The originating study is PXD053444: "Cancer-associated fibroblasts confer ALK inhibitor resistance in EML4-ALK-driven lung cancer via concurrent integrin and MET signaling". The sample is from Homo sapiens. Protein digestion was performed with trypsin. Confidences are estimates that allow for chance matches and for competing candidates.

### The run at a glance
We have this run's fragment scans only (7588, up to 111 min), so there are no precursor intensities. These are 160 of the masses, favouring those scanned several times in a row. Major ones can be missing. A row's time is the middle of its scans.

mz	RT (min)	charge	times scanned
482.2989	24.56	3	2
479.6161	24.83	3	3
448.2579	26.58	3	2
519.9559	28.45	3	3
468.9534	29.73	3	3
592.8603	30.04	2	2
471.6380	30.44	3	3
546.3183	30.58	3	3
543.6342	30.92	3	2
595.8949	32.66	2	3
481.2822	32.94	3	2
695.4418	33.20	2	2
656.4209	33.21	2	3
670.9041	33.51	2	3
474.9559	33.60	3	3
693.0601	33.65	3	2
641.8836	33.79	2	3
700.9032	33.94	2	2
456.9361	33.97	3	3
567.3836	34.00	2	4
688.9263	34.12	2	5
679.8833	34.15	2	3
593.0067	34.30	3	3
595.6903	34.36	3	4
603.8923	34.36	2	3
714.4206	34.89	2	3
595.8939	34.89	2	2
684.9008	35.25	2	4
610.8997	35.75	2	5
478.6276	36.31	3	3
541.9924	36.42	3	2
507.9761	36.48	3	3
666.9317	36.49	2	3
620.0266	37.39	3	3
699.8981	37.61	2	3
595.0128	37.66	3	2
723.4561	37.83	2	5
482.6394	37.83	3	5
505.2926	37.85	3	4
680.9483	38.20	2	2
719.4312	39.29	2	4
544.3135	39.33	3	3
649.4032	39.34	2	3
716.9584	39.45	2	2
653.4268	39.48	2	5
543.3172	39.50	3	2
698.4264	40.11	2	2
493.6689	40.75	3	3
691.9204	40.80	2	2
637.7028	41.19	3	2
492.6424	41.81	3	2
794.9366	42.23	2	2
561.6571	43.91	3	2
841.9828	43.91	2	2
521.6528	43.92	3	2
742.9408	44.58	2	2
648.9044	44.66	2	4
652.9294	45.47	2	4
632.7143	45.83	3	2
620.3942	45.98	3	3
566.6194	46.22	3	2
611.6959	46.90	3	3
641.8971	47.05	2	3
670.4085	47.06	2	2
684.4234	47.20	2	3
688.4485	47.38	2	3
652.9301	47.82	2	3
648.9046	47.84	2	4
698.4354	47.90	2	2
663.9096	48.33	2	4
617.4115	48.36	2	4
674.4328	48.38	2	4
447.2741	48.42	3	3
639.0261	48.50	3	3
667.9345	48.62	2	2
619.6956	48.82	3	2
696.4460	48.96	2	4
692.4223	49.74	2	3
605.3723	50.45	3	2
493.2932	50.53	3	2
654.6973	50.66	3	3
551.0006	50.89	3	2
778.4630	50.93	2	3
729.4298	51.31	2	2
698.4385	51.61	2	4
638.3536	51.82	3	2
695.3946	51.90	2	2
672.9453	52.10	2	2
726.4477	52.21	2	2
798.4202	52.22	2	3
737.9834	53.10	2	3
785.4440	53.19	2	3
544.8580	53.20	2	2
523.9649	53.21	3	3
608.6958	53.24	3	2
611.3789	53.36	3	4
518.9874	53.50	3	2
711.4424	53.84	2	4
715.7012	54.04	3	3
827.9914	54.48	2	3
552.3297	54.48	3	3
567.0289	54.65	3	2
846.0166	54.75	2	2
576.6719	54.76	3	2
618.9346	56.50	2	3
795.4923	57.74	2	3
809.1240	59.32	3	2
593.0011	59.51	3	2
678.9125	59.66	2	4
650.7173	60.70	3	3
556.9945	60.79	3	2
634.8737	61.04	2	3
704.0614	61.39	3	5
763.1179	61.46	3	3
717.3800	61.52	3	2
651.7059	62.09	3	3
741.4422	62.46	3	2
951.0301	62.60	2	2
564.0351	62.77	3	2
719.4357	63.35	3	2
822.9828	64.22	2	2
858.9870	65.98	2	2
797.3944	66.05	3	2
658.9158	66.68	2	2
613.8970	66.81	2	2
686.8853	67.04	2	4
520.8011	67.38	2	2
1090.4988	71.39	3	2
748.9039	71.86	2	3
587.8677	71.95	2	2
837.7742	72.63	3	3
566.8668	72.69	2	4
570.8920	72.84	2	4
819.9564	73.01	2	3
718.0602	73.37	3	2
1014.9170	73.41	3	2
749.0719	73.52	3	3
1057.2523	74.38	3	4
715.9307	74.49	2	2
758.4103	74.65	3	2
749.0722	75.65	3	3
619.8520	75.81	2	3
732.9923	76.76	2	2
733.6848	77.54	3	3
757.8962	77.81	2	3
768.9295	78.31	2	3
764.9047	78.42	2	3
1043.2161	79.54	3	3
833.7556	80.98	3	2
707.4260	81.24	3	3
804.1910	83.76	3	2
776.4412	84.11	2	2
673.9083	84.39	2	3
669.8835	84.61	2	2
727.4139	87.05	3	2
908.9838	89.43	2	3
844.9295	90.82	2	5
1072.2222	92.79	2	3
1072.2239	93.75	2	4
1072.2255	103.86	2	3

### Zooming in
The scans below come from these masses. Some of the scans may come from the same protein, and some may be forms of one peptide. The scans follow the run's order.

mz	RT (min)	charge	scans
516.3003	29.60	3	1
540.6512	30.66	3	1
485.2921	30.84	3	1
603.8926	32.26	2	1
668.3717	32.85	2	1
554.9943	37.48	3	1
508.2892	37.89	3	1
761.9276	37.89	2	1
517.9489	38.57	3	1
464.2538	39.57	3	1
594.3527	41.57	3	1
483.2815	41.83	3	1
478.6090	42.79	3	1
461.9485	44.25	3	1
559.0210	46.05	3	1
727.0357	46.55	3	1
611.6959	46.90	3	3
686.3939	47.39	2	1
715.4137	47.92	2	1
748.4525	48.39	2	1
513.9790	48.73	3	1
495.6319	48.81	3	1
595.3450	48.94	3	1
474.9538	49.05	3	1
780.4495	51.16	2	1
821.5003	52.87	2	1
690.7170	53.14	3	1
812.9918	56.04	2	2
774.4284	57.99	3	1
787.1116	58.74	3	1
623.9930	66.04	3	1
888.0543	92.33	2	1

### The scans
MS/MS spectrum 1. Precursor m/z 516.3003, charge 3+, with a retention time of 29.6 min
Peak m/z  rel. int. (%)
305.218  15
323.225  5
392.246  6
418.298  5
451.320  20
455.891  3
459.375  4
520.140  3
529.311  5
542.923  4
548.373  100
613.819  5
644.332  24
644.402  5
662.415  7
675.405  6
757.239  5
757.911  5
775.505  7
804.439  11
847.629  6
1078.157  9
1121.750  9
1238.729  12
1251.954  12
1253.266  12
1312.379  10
Potential peptides: {"(+304.21)-SHDQLNPK(+304.21)": "confident, 99%"}
Protein: ATP-dependent DNA helicase DDX31 (DDX31, Q9H8H2)
Peak labels:
  392.246 b1
  451.320 y1
  529.311 b2
  548.373 y2
  644.332 b3
  644.402 y3-H2O
  662.415 y3
  775.505 y4

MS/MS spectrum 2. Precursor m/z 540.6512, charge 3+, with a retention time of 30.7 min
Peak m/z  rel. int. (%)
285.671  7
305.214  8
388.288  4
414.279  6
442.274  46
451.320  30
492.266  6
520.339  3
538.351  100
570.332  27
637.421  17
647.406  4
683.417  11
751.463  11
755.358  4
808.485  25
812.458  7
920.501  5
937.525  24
Potential peptides: {"(+304.21)-HQIEGNVSK(+304.21)": "confident, 99%"}
Protein: Golgin subfamily B member 1 (GOLGB1, Q14789)
Peak labels:
  285.671 b2²⁺
  305.214 cleaved tag
  414.279 a1
  442.274 b1
  451.320 y1
  492.266 b6²⁺
  520.339 y2-H2O
  538.351 y2
  570.332 b2
  637.421 y3
  683.417 b3
  751.463 y4
  808.485 y5
  812.458 b4
  920.501 y6-NH3
  937.525 y6

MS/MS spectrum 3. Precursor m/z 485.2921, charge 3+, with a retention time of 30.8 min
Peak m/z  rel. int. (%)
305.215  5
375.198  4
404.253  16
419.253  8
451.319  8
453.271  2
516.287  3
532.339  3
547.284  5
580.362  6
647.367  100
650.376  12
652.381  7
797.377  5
Potential peptides: {"(+304.21)-NLDAREK(+304.21)": "probable, 95%"}
Protein: Bcl-2-associated transcription factor 1 (BCLAF1, Q9NYF8)
Peak labels:
  305.215 cleaved tag
  404.253 y4²⁺
  419.253 b1
  451.319 y1
  532.339 b2
  580.362 y2
  647.367 b3

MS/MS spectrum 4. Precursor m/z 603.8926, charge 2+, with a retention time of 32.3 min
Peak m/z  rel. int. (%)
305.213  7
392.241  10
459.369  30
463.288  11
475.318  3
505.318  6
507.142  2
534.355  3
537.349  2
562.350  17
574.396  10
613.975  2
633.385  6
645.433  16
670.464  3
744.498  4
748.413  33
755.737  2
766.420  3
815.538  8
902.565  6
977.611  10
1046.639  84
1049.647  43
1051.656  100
Potential peptides: not identified

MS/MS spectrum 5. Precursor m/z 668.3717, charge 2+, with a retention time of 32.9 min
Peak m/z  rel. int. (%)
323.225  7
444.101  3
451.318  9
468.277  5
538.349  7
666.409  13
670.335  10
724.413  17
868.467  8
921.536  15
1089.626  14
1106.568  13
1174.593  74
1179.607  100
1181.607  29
Potential peptides: {"(+304.21)-YSDGASK(+304.21)": "confident, 99%"}
Protein: CKLF-like MARVEL transmembrane domain-containing protein 3 (CMTM3, Q96MX0)
Peak labels:
  451.318 y1
  468.277 b1
  538.349 y2
  666.409 y4
  670.335 b3
  868.467 y6

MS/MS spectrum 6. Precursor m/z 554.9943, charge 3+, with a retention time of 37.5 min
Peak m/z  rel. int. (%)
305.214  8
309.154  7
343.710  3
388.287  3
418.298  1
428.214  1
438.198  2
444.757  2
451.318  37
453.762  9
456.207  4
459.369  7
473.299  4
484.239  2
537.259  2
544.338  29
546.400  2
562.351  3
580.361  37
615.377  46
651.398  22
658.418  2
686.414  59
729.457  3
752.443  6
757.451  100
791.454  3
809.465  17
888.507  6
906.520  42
Potential peptides: {"(+304.21)-PAAAAAPGTAEK(+304.21)": "confident, 99%"}
Protein: Serpin H1 (SERPINH1, P50454)
Peak labels:
  305.214 cleaved tag
  444.757 y6-H2O²⁺
  451.318 y1
  453.762 y6²⁺
  456.207 internal PGTAE
  473.299 b2
  544.338 b3
  562.351 y2-H2O
  580.361 y2
  615.377 b4
  651.398 y3
  658.418 a5
  686.414 b5
  729.457 a6
  752.443 y4
  757.451 b6
  791.454 y5-H2O
  809.465 y5
  888.507 y6-H2O
  906.520 y6

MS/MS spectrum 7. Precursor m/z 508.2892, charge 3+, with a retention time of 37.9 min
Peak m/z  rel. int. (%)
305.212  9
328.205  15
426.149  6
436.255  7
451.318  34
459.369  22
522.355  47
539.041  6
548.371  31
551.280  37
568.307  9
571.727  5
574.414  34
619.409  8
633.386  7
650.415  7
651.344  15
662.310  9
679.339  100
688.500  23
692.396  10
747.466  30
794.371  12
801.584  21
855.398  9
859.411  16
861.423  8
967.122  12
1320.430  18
Potential peptides: {"(+304.21)-MDQPPQAK(+304.21)": "confident, 99%"}
Protein: Heat shock 70 kDa protein 4 (HSPA4, P34932)
Peak labels:
  305.212 cleaved tag
  436.255 b1
  451.318 y1
  522.355 y2
  551.280 b2
  633.386 y3-NH3
  650.415 y3
  651.344 a3
  662.310 b3-NH3
  679.339 b3
  747.466 y4

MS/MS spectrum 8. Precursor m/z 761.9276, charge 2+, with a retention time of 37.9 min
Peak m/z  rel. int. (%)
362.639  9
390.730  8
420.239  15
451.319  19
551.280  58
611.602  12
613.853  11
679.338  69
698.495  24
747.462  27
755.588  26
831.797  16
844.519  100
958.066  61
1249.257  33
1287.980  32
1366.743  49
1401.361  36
Same neutral mass as scan 7, at another charge and at about the same time. Recurring here: that scan's b2, b3, y1 and y4.
Potential peptides: {"(+304.21)-MDQPPQAK(+304.21)": "probable, 95%"}
Protein: Heat shock 70 kDa protein 4 (HSPA4, P34932)
Peak labels:
  451.319 y1
  551.280 b2
  679.338 b3
  747.462 y4
  844.519 y5

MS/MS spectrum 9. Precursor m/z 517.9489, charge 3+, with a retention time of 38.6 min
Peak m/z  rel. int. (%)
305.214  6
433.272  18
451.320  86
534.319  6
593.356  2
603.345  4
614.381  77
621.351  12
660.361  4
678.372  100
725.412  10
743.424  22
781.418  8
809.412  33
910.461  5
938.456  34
Potential peptides: {"(+304.21)-QTSGMEYK(+304.21)": "confident, 99%"}
Protein: Calnexin (CANX, P27824)
Peak labels:
  305.214 cleaved tag
  433.272 b1
  451.320 y1
  534.319 b2
  593.356 a3
  603.345 b3-H2O
  614.381 y2
  621.351 b3
  660.361 b4-H2O
  678.372 b4
  725.412 y3-H2O
  743.424 y3
  781.418 a5
  809.412 b5
  910.461 a6
  938.456 b6

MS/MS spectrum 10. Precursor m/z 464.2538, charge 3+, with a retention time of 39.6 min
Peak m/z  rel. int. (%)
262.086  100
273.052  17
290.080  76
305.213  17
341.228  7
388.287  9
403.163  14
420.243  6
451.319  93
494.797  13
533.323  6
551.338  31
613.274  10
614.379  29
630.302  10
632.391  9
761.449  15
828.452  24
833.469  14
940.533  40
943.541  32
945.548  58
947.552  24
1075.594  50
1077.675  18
Potential peptides: {"C(+57.02)EIARFYK(+304.21)": "confident, 99%"}
Protein: Coronin-1B (CORO1B, Q9BR76) (or a close relative)
Peak labels:
  262.086 a2
  290.080 b2
  305.213 cleaved tag
  341.228 internal IAR
  403.163 b3
  451.319 y1
  494.797 y5²⁺
  551.338 y6²⁺
  613.274 b5-NH3
  614.379 y2
  630.302 b5
  761.449 y3

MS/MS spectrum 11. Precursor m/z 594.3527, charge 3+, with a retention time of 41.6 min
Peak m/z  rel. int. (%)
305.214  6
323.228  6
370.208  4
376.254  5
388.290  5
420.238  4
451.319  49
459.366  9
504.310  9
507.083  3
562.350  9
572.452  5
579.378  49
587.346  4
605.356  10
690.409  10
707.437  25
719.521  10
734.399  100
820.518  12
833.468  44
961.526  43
Potential peptides: {"(+304.21)-AQTEVQLQQK(+304.21)": "confident, 99%"}
Protein: Golgin subfamily B member 1 (GOLGB1, Q14789)
Peak labels:
  305.214 cleaved tag
  370.208 internal QLQ
  376.254 b1
  451.319 y1
  504.310 b2
  562.350 y2-NH3
  579.378 y2
  587.346 b3-H2O
  605.356 b3
  690.409 y3-NH3
  707.437 y3
  734.399 b4
  820.518 y4
  833.468 b5
  961.526 b6

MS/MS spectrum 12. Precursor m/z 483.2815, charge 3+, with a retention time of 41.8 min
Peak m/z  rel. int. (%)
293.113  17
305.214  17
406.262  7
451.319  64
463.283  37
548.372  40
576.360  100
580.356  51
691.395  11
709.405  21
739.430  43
Potential peptides: {"(+304.21)-TGIYEEK(+304.21)": "confident, 99%"}
Protein: Calnexin (CANX, P27824)
Peak labels:
  293.113 internal YE
  305.214 cleaved tag
  406.262 b1
  451.319 y1
  463.283 b2
  548.372 a3
  580.356 y2
  691.395 y3-H2O
  709.405 y3
  739.430 b4

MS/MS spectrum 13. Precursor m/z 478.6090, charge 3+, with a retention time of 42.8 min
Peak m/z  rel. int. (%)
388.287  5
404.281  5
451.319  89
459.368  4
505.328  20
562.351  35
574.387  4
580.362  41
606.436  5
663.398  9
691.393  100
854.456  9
Potential peptides: {"(+304.21)-LSGEYEK(+304.21)": "confident, 99%"}
Protein: Heat shock 70 kDa protein 4 (HSPA4, P34932)
Peak labels:
  451.319 y1
  505.328 b2
  562.351 b3
  580.362 y2
  663.398 a4
  691.393 b4
  854.456 b5

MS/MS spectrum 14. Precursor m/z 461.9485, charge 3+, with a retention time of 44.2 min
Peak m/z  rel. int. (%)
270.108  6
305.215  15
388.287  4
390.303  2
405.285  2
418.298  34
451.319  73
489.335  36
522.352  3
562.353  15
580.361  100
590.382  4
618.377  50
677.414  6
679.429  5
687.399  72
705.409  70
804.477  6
Potential peptides: {"(+304.21)-LAESVEK(+304.21)": "confident, 99%"}
Protein: FACT complex subunit SPT16 (SUPT16H, Q9Y5B9)
Peak labels:
  305.215 cleaved tag
  390.303 a1
  418.298 b1
  451.319 y1
  489.335 b2
  562.353 y2-H2O
  580.361 y2
  590.382 a3
  618.377 b3
  677.414 a4
  679.429 y3
  687.399 b4-H2O
  705.409 b4
  804.477 b5

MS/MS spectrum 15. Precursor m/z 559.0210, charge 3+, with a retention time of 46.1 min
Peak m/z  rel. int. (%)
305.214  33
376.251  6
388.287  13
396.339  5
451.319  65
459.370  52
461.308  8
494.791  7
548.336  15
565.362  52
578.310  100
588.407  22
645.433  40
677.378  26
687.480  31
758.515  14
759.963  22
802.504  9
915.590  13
Potential peptides: unidentified

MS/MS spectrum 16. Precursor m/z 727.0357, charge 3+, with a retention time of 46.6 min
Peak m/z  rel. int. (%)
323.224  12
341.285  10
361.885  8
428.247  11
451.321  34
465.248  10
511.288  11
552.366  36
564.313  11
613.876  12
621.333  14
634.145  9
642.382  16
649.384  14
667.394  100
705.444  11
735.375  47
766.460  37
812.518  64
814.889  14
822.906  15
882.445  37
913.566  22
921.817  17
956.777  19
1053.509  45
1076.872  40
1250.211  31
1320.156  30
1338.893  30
Potential peptides: {"(+304.21)-C(+57.02)VGNFGNSSGEVDTK(+304.21)": "confident, 99%"}
Protein: CWF19-like protein 1 (CWF19L1, Q69YN2)
Peak labels:
  451.321 y1
  465.248 b1
  552.366 y2
  564.313 b2
  621.333 b3
  649.384 y3-H2O
  667.394 y3
  735.375 b4
  766.460 y4
  882.445 b5
  1053.509 b7

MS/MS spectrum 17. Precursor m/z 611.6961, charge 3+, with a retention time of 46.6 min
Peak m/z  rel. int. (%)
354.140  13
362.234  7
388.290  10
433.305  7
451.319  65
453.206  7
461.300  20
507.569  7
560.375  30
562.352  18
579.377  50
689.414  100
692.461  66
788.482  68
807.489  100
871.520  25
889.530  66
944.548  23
Potential peptides: {"(+304.21)-GVVEVTHDLQK(+304.21)": "confident, 99%"}
Protein: Serpin H1 (SERPINH1, P50454)
Peak labels:
  354.140 internal THD
  362.234 b1
  433.305 a2
  451.319 y1
  453.206 internal VTHD
  461.300 b2
  560.375 b3
  562.352 y2-NH3
  579.377 y2
  689.414 b4
  692.461 y3
  788.482 b5
  807.489 y4
  871.520 b6-H2O
  889.530 b6
  944.548 y5

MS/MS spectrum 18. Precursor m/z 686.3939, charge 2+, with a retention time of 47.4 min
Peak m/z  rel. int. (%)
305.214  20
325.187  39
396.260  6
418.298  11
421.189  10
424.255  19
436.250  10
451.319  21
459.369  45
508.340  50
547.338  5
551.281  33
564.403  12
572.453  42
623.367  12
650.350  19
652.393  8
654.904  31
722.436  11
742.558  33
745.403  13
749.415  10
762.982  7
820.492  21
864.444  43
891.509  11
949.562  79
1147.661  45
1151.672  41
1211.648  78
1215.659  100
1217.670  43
Potential peptides: {"(+304.21)-MDVVDGK(+304.21)": "confident, 99%"}
Protein: Pannexin-1 (PANX1, Q96RD7)
Peak labels:
  305.214 cleaved tag
  436.250 b1
  451.319 y1
  508.340 y2
  551.281 b2
  623.367 y3
  650.350 b3
  722.436 y4
  749.415 b4
  864.444 b5

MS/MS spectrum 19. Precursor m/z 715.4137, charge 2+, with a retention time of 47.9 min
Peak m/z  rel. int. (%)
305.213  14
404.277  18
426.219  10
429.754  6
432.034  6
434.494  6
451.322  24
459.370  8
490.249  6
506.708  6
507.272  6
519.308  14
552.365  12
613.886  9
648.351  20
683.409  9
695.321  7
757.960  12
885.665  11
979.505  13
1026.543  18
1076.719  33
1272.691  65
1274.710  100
Potential peptides: {"(+304.21)-VDEVMTK(+304.21)": "confident, 99%"}
Protein: Probable tRNA(His) guanylyltransferase (THG1L, Q9NWX6)
Peak labels:
  305.213 cleaved tag
  404.277 b1
  451.322 y1
  519.308 b2
  552.365 y2
  648.351 b3
  683.409 y3
  979.505 b6
  1026.543 y6

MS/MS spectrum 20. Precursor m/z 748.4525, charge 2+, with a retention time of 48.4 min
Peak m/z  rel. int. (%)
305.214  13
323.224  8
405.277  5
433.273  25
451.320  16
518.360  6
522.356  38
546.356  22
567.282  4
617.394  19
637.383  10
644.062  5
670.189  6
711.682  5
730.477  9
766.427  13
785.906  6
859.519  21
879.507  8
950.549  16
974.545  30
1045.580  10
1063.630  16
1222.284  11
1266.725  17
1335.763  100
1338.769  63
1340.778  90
Potential peptides: {"(+304.21)-QLALEDAK(+304.21)": "confident, 99%"}
Protein: La-related protein 1 (LARP1, Q6PKG0)
Peak labels:
  305.214 cleaved tag
  405.277 a1
  433.273 b1
  451.320 y1
  518.360 a2
  522.356 y2
  546.356 b2
  617.394 b3
  637.383 y3
  730.477 b4
  766.427 y4
  859.519 b5
  879.507 y5
  950.549 y6
  974.545 b6
  1045.580 b7
  1063.630 y7

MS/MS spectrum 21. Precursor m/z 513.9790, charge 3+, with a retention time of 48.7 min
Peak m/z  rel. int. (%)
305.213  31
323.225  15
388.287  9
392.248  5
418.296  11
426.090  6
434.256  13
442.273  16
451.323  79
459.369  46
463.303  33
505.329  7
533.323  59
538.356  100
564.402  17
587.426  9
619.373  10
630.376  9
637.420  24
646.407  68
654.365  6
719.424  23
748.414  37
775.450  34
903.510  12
Potential peptides: {"(+304.21)-EVLEQVSK(+304.21)": "confident, 99%"}
Protein: Acyl-CoA synthetase short-chain family member 3, mitochondrial (ACSS3, Q9H6R3)
Peak labels:
  305.213 cleaved tag
  434.256 b1
  451.323 y1
  505.329 a2
  533.323 b2
  538.356 y2
  637.420 y3
  646.407 b3
  775.450 b4
  903.510 b5

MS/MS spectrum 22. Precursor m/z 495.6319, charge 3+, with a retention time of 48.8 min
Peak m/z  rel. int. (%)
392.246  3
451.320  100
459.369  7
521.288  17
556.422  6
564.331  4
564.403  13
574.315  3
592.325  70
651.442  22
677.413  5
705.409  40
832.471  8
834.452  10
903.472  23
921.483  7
Potential peptides: {"(+304.21)-SEALESIK(+304.21)": "confident, 99%"}
Protein: Early endosome antigen 1 (EEA1, Q15075)
Peak labels:
  392.246 b1
  451.320 y1
  521.288 b2
  564.331 a3
  564.403 y2
  574.315 b3-H2O
  592.325 b3
  677.413 a4
  705.409 b4
  834.452 b5
  903.472 b6-H2O
  921.483 b6

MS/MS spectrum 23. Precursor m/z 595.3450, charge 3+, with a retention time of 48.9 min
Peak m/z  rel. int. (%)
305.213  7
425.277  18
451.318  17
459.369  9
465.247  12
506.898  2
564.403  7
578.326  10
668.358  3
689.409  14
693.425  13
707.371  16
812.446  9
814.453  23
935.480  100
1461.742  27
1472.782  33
Potential peptides: {"(+304.21)-C(+57.02)IELDERLK(+304.21)": "confident, 99%"}
Protein: COP9 signalosome complex subunit 3 (COPS3, Q9UNS2)
Peak labels:
  305.213 cleaved tag
  425.277 y4²⁺
  451.318 y1
  465.247 b1
  564.403 y2
  578.326 b2
  707.371 b3
  935.480 b5

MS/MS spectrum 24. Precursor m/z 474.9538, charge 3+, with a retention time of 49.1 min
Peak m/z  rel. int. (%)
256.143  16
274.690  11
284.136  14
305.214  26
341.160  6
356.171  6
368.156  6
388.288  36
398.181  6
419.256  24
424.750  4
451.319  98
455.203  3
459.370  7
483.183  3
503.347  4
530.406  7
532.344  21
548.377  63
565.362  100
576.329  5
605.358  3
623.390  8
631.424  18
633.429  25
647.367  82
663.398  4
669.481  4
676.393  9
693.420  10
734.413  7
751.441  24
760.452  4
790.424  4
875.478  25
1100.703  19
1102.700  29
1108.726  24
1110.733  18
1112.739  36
Potential peptides: {"(+304.21)-NLDIDPK(+304.21)": "confident, 99%"}
Protein: La-related protein 1 (LARP1, Q6PKG0)
Peak labels:
  274.690 y2²⁺
  305.214 cleaved tag
  419.256 b1
  451.319 y1
  532.344 b2
  548.377 y2
  647.367 b3
  663.398 y3
  760.452 b4
  875.478 b5

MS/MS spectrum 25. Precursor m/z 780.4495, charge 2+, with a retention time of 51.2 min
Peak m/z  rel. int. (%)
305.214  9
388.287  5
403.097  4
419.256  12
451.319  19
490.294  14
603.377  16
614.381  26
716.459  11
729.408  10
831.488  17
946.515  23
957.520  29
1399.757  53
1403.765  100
Potential peptides: {"(+304.21)-NAIIDDYK(+304.21)": "confident, 99%"}
Protein: MAP kinase-activated protein kinase 2 (MAPKAPK2, P49137)
Peak labels:
  305.214 cleaved tag
  419.256 b1
  451.319 y1
  490.294 b2
  603.377 b3
  614.381 y2
  716.459 b4
  729.408 y3
  831.488 b5
  946.515 b6
  957.520 y5

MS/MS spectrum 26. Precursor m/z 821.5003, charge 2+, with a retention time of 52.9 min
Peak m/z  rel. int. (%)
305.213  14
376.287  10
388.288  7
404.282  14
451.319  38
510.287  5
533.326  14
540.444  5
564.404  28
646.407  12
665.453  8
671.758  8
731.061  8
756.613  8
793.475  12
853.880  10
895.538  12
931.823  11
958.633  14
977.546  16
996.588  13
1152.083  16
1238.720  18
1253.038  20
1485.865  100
Potential peptides: {"(+304.21)-VEITTETIK(+304.21)": "confident, 99%"}
Protein: GPI-anchor transamidase (PIGK, Q92643)
Peak labels:
  305.213 cleaved tag
  376.287 a1
  404.282 b1
  451.319 y1
  533.326 b2
  564.404 y2
  646.407 b3
  665.453 y3
  895.538 y5
  977.546 b6
  996.588 y6
  1238.720 y8

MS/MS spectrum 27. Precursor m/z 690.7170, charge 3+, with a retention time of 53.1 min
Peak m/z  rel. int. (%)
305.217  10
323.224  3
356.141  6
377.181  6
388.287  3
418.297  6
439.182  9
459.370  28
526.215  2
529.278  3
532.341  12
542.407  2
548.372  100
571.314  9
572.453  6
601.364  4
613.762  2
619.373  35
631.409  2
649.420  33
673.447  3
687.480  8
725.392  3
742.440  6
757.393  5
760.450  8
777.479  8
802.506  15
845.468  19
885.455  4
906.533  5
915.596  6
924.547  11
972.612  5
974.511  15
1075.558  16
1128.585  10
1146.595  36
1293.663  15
Potential peptides: {"(+304.21)-LNSPEETAFQTPK(+304.21)": "confident, 99%"}
Protein: Nucleoporin NDC1 (NDC1, Q9BTX1)
Peak labels:
  305.217 cleaved tag
  377.181 internal FQT
  418.297 b1
  532.341 b2
  548.372 y2
  601.364 b3-H2O
  619.373 b3
  631.409 y3-H2O
  649.420 y3
  760.450 y4-NH3
  777.479 y4
  845.468 b5
  906.533 y5-H2O
  924.547 y5
  974.511 b6
  1075.558 b7
  1128.585 b8-H2O
  1146.595 b8
  1293.663 b9

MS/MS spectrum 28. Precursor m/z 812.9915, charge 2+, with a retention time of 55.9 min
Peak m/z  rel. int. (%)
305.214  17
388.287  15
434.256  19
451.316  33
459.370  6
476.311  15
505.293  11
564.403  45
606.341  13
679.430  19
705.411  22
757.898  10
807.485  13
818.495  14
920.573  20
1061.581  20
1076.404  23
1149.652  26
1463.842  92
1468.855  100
Potential peptides: {"(+304.21)-EATVIQDLK(+304.21)": "confident, 99%"}
Protein: Early endosome antigen 1 (EEA1, Q15075)
Peak labels:
  305.214 cleaved tag
  434.256 b1
  451.316 y1
  505.293 b2
  564.403 y2
  606.341 b3
  679.430 y3
  705.411 b4
  807.485 y4
  818.495 b5
  920.573 y5
  1061.581 b7

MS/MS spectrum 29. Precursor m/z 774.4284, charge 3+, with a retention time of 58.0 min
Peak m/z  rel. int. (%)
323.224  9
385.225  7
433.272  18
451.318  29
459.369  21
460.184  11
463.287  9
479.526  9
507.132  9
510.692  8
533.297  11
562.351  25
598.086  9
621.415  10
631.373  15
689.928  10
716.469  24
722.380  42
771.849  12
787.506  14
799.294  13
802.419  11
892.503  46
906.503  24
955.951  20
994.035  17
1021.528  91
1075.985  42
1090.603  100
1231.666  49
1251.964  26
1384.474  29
Potential peptides: {"(+304.21)-SAVC(+57.02)IADPLPTPSQEK(+304.21)": "confident, 99%"}
Protein: Ribonucleases P/MRP protein subunit POP1 (POP1, Q99575)
Peak labels:
  451.318 y1
  460.184 internal C(+57.02)IAD
  463.287 b2
  562.351 b3
  722.380 b4
  892.503 y5
  906.503 b6
  1021.528 b7
  1090.603 y7
  1231.666 b9

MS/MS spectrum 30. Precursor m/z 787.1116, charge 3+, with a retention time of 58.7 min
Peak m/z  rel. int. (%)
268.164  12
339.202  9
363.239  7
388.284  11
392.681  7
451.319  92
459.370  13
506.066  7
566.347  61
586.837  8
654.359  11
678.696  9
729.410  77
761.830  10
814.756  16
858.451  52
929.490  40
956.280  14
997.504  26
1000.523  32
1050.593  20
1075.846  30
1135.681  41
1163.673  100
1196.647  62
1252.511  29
Potential peptides: {"(+304.21)-FAREEIIPVAAEYDK(+304.21)": "confident, 99%"}
Protein: Medium-chain specific acyl-CoA dehydrogenase, mitochondrial (ACADM, P11310)
Peak labels:
  268.164 internal PVA
  339.202 internal PVAA
  451.319 y1
  566.347 y2
  729.410 y3
  858.451 y4
  929.490 y5
  1000.523 y6
  1050.593 b6
  1135.681 a7
  1163.673 b7
  1196.647 y8

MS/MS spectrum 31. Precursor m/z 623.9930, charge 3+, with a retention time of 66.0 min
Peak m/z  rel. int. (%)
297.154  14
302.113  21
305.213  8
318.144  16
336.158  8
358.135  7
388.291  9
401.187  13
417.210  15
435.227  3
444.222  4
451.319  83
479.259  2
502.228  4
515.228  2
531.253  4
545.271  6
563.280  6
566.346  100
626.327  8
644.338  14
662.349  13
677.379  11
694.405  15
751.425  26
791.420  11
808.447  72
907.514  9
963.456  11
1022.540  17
Potential peptides: {"NISFTVWDVGGQDK(+304.21)": "confident, 99%"}
Protein: ADP-ribosylation factor 1 (ARF1, P84077) (or a close relative)
Peak labels:
  297.154 b3-H2O
  302.113 internal WD
  305.213 cleaved tag
  358.135 internal GGQD
  444.222 b4-H2O
  451.319 y1
  502.228 internal TVWD
  545.271 b5-H2O
  563.280 b5
  566.346 y2
  644.338 b6-H2O
  662.349 b6
  677.379 y3-NH3
  694.405 y3
  751.425 y4
  791.420 y5-NH3
  808.447 y5
  907.514 y6
  963.456 b8
  1022.540 y7

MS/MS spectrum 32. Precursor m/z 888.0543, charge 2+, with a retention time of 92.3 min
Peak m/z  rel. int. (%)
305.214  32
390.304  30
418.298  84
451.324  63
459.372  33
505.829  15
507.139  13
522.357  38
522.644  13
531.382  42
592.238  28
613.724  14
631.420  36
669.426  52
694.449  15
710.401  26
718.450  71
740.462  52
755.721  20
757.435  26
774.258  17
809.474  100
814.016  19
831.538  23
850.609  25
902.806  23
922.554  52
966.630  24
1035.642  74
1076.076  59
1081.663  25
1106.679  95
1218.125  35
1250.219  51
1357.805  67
Potential peptides: {"(+304.21)-ILYDILAFAK(+304.21)": "confident, 99%"}
Protein: DnaJ homolog subfamily C member 10 (DNAJC10, Q8IXB1)
Peak labels:
  305.214 cleaved tag
  390.304 a1
  418.298 b1
  451.324 y1
  522.357 y2
  531.382 b2
  669.426 y3
  694.449 b3
  740.462 y4
  809.474 b4
  922.554 b5
  966.630 y6
  1035.642 b6
  1081.663 y7
  1106.679 b7
  1357.805 y9

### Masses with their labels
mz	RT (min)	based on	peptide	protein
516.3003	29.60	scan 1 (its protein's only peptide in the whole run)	(+304.21)-SHDQLNPK(+304.21)	DDX31 (rests on one peptide)
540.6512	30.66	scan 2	(+304.21)-HQIEGNVSK(+304.21)	GOLGB1
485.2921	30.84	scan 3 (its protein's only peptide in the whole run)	(+304.21)-NLDAREK(+304.21)	BCLAF1 (rests on one peptide)
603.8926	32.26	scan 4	unknown	-
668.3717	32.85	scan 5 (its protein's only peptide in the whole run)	(+304.21)-YSDGASK(+304.21)	CMTM3 (rests on one peptide)
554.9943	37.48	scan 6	(+304.21)-PAAAAAPGTAEK(+304.21)	SERPINH1
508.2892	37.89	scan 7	(+304.21)-MDQPPQAK(+304.21)	HSPA4
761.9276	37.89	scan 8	(+304.21)-MDQPPQAK(+304.21)	HSPA4
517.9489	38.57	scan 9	(+304.21)-QTSGMEYK(+304.21)	CANX
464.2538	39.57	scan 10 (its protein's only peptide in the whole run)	C(+57.02)EIARFYK(+304.21)	CORO1B (or a close relative) (rests on one peptide)
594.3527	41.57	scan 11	(+304.21)-AQTEVQLQQK(+304.21)	GOLGB1
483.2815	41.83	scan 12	(+304.21)-TGIYEEK(+304.21)	CANX
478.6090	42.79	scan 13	(+304.21)-LSGEYEK(+304.21)	HSPA4
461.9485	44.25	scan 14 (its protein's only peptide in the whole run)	(+304.21)-LAESVEK(+304.21)	SUPT16H (rests on one peptide)
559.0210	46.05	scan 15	unknown	-
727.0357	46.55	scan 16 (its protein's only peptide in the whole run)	(+304.21)-C(+57.02)VGNFGNSSGEVDTK(+304.21)	CWF19L1 (rests on one peptide)
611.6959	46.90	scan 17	(+304.21)-GVVEVTHDLQK(+304.21)	SERPINH1
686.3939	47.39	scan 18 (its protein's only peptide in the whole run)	(+304.21)-MDVVDGK(+304.21)	PANX1 (rests on one peptide)
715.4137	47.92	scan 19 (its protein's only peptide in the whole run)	(+304.21)-VDEVMTK(+304.21)	THG1L (rests on one peptide)
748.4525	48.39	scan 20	(+304.21)-QLALEDAK(+304.21)	LARP1
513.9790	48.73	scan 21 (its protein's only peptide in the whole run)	(+304.21)-EVLEQVSK(+304.21)	ACSS3 (rests on one peptide)
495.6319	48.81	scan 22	(+304.21)-SEALESIK(+304.21)	EEA1
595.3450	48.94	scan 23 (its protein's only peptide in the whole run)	(+304.21)-C(+57.02)IELDERLK(+304.21)	COPS3 (rests on one peptide)
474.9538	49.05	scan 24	(+304.21)-NLDIDPK(+304.21)	LARP1
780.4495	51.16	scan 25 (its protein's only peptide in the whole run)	(+304.21)-NAIIDDYK(+304.21)	MAPKAPK2 (rests on one peptide)
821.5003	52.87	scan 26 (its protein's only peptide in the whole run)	(+304.21)-VEITTETIK(+304.21)	PIGK (rests on one peptide)
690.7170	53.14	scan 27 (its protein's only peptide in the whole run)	(+304.21)-LNSPEETAFQTPK(+304.21)	NDC1 (rests on one peptide)
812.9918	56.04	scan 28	(+304.21)-EATVIQDLK(+304.21)	EEA1
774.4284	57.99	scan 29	(+304.21)-SAVC(+57.02)IADPLPTPSQEK(+304.21)	POP1
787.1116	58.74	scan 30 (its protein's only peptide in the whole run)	(+304.21)-FAREEIIPVAAEYDK(+304.21)	ACADM (rests on one peptide)
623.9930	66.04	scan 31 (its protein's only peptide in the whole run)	NISFTVWDVGGQDK(+304.21)	ARF1 (or a close relative) (rests on one peptide)
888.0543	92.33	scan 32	(+304.21)-ILYDILAFAK(+304.21)	DNAJC10

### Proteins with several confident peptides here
- Scans 2 and 11: 2 peptides of Golgin subfamily B member 1 (GOLGB1, Q14789). These scans cover residues 1761-1769 and 2268-2277 of its 3259 residues.
- Scans 6 and 17: 2 peptides of Serpin H1 (SERPINH1, P50454). These scans cover residues 24-35 and 309-319 of its 418 residues.
- Scans 7, 8 and 13: 2 peptides of Heat shock 70 kDa protein 4 (HSPA4, P34932). These scans cover residues 561-568 and 632-638 of its 840 residues.
- Scans 9 and 12: 2 peptides of Calnexin (CANX, P27824). These scans cover residues 211-217 and 508-515 of its 592 residues.
- Scans 20 and 24: 2 peptides of La-related protein 1 (LARP1, Q6PKG0). These scans cover residues 937-944 and 1004-1010 of its 1096 residues.
- Scans 22 and 28: 2 peptides of Early endosome antigen 1 (EEA1, Q15075). These scans cover residues 203-211 and 792-799 of its 1411 residues.